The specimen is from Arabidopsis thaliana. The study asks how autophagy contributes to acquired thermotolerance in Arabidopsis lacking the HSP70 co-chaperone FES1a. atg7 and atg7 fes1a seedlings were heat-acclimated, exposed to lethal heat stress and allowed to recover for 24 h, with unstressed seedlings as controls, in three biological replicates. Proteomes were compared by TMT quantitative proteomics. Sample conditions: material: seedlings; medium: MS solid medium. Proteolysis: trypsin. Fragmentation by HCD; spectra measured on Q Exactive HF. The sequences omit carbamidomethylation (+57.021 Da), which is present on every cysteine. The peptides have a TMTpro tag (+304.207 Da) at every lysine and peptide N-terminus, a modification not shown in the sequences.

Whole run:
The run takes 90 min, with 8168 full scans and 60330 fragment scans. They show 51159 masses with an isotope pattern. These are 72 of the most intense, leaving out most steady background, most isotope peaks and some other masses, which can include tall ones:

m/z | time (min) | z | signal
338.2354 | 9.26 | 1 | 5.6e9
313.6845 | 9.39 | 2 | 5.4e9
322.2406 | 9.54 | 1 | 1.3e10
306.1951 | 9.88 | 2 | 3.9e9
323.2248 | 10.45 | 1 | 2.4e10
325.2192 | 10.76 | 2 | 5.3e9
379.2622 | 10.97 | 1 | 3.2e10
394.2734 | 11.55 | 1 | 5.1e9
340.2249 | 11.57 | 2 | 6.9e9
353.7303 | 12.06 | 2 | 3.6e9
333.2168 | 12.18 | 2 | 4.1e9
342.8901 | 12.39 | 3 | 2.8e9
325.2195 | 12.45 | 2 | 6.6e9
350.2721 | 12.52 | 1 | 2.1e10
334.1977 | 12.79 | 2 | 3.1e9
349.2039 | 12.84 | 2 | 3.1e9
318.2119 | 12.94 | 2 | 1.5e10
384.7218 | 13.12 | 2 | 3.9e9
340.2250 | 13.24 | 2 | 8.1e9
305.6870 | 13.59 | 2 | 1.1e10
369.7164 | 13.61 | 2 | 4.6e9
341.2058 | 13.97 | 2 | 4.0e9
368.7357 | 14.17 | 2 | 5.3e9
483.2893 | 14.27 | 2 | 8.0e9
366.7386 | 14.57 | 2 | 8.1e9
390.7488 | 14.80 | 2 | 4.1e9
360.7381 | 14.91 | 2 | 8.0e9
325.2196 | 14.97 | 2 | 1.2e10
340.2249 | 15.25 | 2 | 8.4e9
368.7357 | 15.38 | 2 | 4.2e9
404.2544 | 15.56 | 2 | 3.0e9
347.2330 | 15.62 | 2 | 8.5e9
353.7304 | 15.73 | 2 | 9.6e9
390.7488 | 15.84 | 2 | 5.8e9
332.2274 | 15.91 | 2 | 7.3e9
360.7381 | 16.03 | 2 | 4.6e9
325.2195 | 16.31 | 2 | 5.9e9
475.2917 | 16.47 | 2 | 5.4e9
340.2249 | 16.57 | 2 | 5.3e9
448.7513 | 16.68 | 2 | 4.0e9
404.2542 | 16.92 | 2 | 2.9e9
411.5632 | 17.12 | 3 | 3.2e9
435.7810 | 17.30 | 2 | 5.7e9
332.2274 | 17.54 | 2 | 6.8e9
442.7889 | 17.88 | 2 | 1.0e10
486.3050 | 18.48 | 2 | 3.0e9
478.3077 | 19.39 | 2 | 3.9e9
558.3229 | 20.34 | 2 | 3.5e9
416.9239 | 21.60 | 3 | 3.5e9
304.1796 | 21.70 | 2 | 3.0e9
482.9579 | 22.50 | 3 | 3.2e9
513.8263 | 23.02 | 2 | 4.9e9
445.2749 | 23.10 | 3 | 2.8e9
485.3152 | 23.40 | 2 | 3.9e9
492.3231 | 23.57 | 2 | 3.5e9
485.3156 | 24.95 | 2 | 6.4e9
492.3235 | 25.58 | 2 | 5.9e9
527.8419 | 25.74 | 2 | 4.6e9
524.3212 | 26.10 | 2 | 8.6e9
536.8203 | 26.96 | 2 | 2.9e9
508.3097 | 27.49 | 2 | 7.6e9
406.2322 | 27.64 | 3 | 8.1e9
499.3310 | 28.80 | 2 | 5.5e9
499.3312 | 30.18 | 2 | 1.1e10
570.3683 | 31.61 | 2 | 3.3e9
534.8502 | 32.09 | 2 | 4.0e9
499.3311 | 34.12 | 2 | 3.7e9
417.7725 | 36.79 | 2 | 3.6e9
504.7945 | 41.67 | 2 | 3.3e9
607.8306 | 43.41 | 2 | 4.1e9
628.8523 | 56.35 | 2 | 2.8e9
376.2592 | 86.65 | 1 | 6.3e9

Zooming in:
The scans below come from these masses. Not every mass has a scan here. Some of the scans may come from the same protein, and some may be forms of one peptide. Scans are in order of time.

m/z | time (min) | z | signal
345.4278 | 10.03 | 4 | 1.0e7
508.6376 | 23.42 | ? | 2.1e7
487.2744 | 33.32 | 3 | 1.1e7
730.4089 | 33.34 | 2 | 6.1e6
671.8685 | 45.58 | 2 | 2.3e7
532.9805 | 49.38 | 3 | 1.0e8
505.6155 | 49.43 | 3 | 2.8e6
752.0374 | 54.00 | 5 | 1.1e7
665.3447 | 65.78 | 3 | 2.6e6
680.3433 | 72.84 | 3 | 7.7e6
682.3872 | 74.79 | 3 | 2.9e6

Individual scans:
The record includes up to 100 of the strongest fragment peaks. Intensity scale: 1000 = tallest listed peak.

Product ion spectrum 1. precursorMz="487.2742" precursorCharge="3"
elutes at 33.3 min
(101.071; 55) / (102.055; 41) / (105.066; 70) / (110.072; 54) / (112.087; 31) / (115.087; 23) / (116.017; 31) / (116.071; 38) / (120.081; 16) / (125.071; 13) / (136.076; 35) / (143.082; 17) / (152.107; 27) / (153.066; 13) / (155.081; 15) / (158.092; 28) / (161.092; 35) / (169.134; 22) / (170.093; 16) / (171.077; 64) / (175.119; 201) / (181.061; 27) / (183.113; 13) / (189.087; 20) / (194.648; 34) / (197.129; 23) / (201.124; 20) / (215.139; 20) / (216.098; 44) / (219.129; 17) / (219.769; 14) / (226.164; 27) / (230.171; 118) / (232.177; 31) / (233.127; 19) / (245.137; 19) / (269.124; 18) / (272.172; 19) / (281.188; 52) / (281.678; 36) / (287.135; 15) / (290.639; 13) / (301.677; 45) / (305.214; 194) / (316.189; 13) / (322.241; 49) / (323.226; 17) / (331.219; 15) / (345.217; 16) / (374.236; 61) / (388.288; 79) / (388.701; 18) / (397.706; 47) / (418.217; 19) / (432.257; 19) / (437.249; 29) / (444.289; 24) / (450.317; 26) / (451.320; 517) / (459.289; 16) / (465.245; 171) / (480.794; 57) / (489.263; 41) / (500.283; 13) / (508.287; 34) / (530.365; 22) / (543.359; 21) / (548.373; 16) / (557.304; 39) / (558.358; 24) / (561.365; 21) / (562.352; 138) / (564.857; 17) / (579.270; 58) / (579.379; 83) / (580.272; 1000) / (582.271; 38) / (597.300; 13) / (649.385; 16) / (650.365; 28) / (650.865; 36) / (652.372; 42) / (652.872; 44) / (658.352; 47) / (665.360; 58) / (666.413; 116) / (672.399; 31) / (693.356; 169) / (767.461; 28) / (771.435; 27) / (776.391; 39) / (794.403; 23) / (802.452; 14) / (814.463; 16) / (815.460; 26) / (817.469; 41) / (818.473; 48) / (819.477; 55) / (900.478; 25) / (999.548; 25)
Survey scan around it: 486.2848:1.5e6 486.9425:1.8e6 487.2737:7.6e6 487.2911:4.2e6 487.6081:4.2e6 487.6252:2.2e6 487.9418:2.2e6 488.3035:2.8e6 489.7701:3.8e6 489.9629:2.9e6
Possible sequences:
1. CDLTSQK (prob. 99%)
Source protein: Ras-related protein RABD2c (RABD2C, Q9SEH3)
Assignments:
b2	580.27
y1	451.32
whole tag	305.21
b1	465.25
b3	693.36
y2-NH3	562.35
y3	666.41
y2	579.38
internal TS-H2O	171.08
a3	665.36
Q immonium	101.07
internal SQ	216.10
b4-H2O	776.39
y2-NH3++	281.68
internal TS-CO	161.09
a1	437.25
y4	767.46
y1++	226.16
b4	794.40
internal LT-H2O	197.13
y2-H2O	561.37
internal TS	189.09
internal LT	215.14
y5-NH3++	432.26
y3-NH3	649.39
Probable second peptide in the scan: RVEITGPVER [z=3] - y1 175.12, y4 500.28, y5 557.30, y6 658.35, y7 771.44, y8 900.48, y9 999.55

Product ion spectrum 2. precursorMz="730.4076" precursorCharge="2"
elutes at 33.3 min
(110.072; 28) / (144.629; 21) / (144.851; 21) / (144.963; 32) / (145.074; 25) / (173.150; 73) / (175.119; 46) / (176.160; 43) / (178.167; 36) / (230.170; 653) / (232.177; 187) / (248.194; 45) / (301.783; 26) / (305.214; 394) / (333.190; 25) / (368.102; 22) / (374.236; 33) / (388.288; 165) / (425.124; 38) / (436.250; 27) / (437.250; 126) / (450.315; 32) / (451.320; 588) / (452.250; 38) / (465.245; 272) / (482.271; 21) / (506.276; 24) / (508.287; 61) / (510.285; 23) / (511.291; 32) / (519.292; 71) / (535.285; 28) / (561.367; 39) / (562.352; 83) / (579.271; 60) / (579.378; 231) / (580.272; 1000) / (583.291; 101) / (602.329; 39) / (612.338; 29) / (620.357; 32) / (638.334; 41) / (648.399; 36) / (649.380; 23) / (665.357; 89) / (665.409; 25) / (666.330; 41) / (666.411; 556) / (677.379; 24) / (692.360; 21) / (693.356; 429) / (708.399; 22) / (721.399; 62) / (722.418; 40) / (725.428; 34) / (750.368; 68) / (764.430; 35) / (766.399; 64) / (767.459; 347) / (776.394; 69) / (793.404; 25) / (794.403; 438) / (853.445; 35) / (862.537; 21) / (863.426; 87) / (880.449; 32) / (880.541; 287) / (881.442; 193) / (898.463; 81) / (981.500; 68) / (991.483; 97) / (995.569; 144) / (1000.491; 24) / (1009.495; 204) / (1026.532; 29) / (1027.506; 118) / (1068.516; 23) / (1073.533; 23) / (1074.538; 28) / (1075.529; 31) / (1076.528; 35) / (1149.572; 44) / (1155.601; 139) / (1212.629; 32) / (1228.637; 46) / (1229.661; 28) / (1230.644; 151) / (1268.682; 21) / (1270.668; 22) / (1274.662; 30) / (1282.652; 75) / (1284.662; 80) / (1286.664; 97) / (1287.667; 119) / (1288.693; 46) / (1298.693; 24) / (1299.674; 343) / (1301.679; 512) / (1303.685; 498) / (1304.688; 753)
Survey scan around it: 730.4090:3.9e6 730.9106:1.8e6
Same neutral mass as scan 1, at another charge and at about the same time. Recurring here: that scan's b1, b2, b3, b4, y1, y2, y3 and y4.
Possible sequences:
1. CDLTSQK (prob. 99%)
Source protein: Ras-related protein RABD2c (RABD2C, Q9SEH3)
Assignments:
b2	580.27
y1	451.32
y3	666.41
b4	794.40
b3	693.36
whole tag	305.21
y4	767.46
y5	880.54
b1	465.25
y2	579.38
b6	1009.50
b5	881.44
y6	995.57
a1	437.25
b6-H2O	991.48
a3	665.36
b5-H2O	863.43
y2-NH3	562.35
b4-H2O	776.39
a6	981.50
p-H2O++	721.40
y2-H2O	561.37
y3-H2O	648.40
a5	853.45
y3-NH3	649.38
y5-H2O	862.54

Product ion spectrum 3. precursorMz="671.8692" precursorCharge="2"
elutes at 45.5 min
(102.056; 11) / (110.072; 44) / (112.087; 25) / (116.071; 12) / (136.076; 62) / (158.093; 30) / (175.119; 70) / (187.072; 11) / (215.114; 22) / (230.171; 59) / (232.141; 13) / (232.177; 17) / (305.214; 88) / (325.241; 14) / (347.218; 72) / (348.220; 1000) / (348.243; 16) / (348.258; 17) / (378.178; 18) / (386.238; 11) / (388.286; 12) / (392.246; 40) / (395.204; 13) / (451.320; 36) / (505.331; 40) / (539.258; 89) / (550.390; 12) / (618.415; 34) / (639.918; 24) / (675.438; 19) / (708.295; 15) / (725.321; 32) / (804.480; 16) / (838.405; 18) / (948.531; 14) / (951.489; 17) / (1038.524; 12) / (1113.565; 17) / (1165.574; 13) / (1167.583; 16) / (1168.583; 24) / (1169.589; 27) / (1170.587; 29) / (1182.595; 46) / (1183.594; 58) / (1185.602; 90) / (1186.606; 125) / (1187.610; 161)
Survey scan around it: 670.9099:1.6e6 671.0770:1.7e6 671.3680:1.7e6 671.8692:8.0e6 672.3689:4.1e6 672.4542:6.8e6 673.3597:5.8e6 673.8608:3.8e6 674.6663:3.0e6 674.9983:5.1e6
Possible sequences:
1. SLIGEGSYGR (prob. 99%)
Source protein: Probable receptor-like protein kinase At2g47060 (At2g47060, O80719) (or a close relative)
Assignments:
y5	539.26
whole tag	305.21
y1	175.12
Y immonium	136.08
b1	392.25
b2	505.33
b3	618.42
y7	725.32
y1-NH3	158.09
R-NH3 immonium	112.09
y2-NH3	215.11
b4	675.44
y3-NH3	378.18
y8	838.41
y9	951.49
b5	804.48
y7-NH3	708.30
b7	948.53
y2	232.14
y3	395.20
E immonium	102.06

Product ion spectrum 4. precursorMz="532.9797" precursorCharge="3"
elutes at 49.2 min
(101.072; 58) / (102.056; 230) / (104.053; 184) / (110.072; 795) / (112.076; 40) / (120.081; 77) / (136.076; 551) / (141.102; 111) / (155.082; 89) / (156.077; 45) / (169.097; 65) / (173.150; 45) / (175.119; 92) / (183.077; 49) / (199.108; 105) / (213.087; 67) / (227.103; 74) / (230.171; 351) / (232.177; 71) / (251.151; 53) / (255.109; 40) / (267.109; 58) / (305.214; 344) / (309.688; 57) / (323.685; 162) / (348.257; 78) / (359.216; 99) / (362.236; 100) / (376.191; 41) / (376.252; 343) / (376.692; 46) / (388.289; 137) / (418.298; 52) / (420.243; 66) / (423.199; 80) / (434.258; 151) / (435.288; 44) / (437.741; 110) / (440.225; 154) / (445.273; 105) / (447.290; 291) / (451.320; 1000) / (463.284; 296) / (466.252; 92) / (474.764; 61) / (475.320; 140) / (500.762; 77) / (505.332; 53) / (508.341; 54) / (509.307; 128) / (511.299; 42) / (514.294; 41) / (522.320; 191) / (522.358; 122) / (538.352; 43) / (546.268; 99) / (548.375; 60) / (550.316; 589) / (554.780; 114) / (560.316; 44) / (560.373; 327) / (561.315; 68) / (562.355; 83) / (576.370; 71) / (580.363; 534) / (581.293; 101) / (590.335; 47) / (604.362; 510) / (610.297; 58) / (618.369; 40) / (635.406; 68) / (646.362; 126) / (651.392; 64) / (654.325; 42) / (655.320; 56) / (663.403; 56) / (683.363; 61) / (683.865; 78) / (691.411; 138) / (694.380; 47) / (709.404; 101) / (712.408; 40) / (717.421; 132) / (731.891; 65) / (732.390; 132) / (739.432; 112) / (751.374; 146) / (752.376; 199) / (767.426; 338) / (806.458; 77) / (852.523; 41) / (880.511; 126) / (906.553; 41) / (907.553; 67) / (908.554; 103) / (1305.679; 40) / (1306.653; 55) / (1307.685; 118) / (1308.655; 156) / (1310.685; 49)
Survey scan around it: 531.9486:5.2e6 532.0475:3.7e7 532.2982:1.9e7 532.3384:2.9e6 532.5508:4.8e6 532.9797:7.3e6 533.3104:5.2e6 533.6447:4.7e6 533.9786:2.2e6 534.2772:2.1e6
Possible sequences:
1. GLEYLHEK (prob. 99%)
Source protein: Probable receptor-like protein kinase At2g47060 (At2g47060, O80719) (or a close relative)
Assignments:
y1	451.32
H immonium	110.07
Y immonium	136.08
y2	580.36
b3	604.36
whole tag	305.21
b4	767.43
E immonium	102.06
b2	475.32
y3	717.42
b5	880.51
a4	739.43
b1	362.24
y3++	359.22
y2-H2O	562.36
a3	576.37

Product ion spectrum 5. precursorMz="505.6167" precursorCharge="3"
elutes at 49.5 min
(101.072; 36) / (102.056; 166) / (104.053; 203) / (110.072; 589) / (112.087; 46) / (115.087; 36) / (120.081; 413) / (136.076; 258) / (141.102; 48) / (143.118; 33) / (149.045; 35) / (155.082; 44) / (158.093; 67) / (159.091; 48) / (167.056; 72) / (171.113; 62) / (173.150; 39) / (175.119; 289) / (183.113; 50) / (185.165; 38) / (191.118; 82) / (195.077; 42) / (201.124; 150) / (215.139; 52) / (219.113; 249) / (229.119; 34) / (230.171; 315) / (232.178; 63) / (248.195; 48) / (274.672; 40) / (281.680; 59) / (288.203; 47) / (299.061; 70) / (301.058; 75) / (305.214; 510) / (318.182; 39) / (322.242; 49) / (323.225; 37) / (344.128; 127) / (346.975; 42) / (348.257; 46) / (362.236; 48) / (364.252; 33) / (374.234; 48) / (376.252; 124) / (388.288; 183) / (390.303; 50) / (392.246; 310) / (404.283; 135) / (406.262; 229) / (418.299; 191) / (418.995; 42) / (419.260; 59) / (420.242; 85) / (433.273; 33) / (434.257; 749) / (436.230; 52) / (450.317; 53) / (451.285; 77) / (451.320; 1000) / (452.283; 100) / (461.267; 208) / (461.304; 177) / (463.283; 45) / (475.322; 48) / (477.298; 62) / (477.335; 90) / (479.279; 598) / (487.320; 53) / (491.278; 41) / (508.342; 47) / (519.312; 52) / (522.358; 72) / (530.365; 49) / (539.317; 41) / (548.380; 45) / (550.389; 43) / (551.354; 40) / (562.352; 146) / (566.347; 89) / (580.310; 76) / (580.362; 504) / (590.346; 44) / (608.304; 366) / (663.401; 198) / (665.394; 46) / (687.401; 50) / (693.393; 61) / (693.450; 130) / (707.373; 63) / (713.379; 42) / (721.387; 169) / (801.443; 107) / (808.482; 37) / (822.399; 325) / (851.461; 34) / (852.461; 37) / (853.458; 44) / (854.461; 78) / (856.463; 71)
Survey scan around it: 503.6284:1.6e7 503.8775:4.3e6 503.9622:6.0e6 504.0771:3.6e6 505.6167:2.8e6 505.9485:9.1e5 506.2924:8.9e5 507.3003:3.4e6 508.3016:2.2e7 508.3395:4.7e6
Possible sequences:
1. SSPMDIEK (prob. 99%)
Source protein: Protein STRUBBELIG-RECEPTOR FAMILY 6 (SRF6, Q9C8M9)
Assignments:
y1	451.32
b2	479.28
whole tag	305.21
y2	580.36
b5	822.40
b1	392.25
b2-H2O	461.27
M immonium	104.05
E immonium	102.06
y2-H2O	562.35
y3	693.45
internal PMD	344.13
a2	451.29
b4	707.37
y2-H2O++	281.68
y4	808.48
a1	364.25

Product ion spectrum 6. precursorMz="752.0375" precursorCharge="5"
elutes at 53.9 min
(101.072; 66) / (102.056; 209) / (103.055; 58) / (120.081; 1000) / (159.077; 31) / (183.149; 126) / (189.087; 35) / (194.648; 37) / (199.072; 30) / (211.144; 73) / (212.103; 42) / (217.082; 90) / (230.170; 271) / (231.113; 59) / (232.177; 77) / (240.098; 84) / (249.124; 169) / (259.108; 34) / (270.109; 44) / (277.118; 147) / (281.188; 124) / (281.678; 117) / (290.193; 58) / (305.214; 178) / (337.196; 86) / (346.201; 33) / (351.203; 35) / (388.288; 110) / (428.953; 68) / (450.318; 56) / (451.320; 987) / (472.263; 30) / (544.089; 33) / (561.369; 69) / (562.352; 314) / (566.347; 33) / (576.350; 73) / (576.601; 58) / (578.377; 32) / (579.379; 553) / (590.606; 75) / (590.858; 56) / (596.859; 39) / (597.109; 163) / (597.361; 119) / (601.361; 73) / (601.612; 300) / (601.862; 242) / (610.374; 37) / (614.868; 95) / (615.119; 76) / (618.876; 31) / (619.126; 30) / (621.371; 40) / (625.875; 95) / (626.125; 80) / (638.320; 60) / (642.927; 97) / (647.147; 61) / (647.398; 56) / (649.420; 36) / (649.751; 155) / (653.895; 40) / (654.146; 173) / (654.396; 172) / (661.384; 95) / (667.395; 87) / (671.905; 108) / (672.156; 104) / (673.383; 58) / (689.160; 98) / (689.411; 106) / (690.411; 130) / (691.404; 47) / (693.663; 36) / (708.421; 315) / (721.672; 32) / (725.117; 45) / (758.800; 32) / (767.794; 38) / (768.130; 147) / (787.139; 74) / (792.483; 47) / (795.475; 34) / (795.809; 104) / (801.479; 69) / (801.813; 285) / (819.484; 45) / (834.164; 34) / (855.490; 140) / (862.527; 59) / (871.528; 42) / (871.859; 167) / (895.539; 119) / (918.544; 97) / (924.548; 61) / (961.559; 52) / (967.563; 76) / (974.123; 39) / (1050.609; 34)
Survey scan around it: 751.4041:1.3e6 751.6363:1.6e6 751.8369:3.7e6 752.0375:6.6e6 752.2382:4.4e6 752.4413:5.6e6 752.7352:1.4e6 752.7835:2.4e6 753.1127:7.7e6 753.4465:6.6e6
Possible sequences: unidentified

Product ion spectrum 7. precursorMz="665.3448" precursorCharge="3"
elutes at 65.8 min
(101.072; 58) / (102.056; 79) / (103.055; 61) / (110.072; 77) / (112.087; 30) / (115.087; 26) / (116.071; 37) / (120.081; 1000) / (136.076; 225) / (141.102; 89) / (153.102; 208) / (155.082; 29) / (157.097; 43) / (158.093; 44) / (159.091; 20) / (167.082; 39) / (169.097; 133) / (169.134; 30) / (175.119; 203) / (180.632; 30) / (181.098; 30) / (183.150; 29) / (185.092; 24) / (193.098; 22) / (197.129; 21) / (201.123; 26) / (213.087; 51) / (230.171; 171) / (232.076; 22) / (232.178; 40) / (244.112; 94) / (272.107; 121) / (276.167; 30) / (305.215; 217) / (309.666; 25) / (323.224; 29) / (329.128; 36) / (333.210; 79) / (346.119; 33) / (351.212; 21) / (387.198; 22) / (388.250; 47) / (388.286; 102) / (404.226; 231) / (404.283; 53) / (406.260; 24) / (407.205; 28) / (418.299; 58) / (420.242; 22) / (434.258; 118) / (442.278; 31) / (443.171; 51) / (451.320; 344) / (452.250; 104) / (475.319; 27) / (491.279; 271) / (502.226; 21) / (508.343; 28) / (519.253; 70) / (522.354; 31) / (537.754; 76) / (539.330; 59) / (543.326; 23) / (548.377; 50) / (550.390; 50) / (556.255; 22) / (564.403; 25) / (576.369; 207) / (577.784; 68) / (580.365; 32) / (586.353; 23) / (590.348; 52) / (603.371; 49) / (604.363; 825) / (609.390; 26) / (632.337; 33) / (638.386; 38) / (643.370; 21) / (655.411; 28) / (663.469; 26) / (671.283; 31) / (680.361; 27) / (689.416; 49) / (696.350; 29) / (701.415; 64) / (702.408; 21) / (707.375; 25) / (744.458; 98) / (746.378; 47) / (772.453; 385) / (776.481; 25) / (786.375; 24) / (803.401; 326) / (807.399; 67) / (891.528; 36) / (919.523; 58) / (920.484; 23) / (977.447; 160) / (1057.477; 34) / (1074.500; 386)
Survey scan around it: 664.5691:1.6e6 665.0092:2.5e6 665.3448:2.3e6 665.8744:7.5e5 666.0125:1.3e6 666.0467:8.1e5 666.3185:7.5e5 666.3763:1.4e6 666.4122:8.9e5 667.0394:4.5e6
Possible sequences: not identified

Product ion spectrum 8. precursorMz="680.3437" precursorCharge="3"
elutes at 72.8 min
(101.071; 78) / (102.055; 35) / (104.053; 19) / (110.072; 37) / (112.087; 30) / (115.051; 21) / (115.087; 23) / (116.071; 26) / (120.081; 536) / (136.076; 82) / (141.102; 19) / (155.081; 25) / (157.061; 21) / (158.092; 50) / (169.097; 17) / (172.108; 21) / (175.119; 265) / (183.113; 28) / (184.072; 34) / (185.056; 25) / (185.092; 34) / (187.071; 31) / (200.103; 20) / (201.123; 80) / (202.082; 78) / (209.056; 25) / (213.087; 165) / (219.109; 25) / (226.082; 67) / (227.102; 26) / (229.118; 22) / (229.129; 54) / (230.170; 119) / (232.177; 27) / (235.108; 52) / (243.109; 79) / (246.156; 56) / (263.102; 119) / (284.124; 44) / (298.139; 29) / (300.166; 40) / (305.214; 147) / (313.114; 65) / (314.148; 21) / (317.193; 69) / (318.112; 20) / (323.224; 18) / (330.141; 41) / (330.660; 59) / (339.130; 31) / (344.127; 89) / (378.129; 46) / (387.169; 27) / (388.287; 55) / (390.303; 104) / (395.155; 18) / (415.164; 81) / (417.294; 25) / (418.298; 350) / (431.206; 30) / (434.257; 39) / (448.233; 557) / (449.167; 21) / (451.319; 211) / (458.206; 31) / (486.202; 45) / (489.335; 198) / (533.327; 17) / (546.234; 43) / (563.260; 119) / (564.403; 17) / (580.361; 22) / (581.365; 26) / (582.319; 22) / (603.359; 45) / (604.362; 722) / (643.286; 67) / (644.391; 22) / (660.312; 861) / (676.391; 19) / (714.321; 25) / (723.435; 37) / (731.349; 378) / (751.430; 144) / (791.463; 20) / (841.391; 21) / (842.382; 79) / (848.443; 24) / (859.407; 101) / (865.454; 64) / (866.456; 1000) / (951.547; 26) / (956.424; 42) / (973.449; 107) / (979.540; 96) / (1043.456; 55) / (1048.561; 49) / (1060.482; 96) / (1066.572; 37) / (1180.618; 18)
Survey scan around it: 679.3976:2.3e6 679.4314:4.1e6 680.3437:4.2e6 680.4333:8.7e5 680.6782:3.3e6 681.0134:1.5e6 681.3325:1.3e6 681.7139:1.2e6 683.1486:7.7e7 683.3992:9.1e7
Possible sequences:
1. IADFDLSNQAPDMAAR (prob. 99%)
Source protein: Probable receptor-like protein kinase At2g47060 (At2g47060, O80719) (or a close relative)
Assignments:
b5	866.46
y6	660.31
b3	604.36
y4	448.23
F immonium	120.08
y7	731.35
b1	418.30
y1	175.12
b2	489.34
internal PD	213.09
whole tag	305.21
b4	751.43
internal DF	263.10
y5	563.26
y9	973.45
a1	390.30
y8	859.41
y10	1060.48
b6	979.54
internal PDM	344.13
internal APDM	415.16
internal LS	201.12
y8-NH3	842.38
internal NQ	243.11
Q immonium	101.07
internal SN	202.08
y3	317.19
y6-NH3	643.29
y6++	330.66
y2	246.16
y10-NH3	1043.46
y2-NH3	229.13
internal DF-CO	235.11
y1-NH3	158.09
b7-H2O	1048.56
internal DFD	378.13
internal PDMAA	486.20
internal APD	284.12
y5-NH3	546.23
y9-NH3	956.42
internal SNQ	330.14
y3-NH3	300.17
a4	723.44
b7	1066.57
internal SN-H2O	184.07
internal PD-CO	185.09
internal AD	187.07
y4-NH3	431.21
R-NH3 immonium	112.09
internal LS-H2O	183.11
a6	951.55
y7-NH3	714.32
b5-H2O	848.44
internal DL	229.12
internal ADFD	449.17
internal NQA	314.15
y8-H2O	841.39
internal QA-CO	172.11
internal QA	200.10
internal DMA	318.11
internal AP-CO	141.10
M immonium	104.05
b8	1180.62
internal AP	169.10

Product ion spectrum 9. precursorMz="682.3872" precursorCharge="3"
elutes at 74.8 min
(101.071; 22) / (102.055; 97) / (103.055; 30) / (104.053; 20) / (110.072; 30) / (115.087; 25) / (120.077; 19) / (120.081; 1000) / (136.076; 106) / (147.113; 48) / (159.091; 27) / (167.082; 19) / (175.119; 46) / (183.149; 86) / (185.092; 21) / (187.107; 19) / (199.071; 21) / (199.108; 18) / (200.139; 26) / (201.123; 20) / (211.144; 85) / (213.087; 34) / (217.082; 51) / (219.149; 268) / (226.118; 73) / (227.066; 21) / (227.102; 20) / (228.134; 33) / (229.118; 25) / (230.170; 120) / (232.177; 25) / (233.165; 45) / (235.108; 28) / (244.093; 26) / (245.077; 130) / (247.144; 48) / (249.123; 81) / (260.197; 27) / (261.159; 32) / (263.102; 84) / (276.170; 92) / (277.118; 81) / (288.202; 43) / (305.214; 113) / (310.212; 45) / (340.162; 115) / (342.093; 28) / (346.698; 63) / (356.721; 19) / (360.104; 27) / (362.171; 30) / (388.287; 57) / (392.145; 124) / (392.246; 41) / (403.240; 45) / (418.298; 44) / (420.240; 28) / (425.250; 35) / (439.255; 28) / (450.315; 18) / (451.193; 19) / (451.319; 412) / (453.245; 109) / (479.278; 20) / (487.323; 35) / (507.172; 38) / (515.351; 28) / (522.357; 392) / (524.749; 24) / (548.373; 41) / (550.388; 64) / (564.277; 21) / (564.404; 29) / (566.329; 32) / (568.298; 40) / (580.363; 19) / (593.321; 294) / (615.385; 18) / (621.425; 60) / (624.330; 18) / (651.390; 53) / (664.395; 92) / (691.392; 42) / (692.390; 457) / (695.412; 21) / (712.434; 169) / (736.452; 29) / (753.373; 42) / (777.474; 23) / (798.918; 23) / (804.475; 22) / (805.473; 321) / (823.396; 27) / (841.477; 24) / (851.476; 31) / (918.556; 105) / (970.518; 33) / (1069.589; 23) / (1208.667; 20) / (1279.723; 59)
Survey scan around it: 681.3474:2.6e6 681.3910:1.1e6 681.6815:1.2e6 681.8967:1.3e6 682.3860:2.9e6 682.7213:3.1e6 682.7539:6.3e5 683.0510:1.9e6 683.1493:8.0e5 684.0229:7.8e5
Possible sequences:
1. SSNVLLFEDDVAK (prob. 99%)
Source protein: Probable receptor-like protein kinase At2g47060 (At2g47060, O80719)
Assignments:
F immonium	120.08
b4	692.39
y1	451.32
y2	522.36
b5	805.47
b3	593.32
internal ED	245.08
internal FED	392.15
whole tag	305.21
b6	918.56
E immonium	102.06
a4	664.40
internal FE	277.12
internal FE-CO	249.12
y3	621.43
internal ED-CO	217.08
internal LF-CO	233.17
b1	392.25
internal FEDD	507.17
internal LF	261.16
y5	851.48
y4	736.45
internal EDD-H2O	342.09
internal EDD	360.10
a5	777.47
internal ED-H2O	227.07
b2	479.28

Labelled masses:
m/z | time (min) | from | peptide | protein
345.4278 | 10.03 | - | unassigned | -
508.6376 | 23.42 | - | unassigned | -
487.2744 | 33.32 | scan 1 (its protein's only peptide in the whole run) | CDLTSQK | RABD2C (rests on one peptide)
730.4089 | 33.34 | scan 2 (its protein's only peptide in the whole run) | CDLTSQK | RABD2C (rests on one peptide)
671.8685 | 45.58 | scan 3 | SLIGEGSYGR | At2g47060 (or a close relative)
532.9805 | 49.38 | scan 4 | GLEYLHEK | At2g47060 (or a close relative)
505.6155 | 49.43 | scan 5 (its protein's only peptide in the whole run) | SSPMDIEK | SRF6 (rests on one peptide)
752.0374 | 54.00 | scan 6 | unassigned | -
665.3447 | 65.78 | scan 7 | unassigned | -
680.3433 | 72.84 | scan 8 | IADFDLSNQAPDMAAR | At2g47060 (or a close relative)
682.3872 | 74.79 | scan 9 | SSNVLLFEDDVAK | At2g47060

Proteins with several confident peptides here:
- Scans 3, 4, 8 and 9: 4 peptides of Probable receptor-like protein kinase At2g47060 (At2g47060, O80719). These scans cover residues 77-86, 187-194 and 206-234 of its 365 residues. 3 of the peptides could also come from a close relative.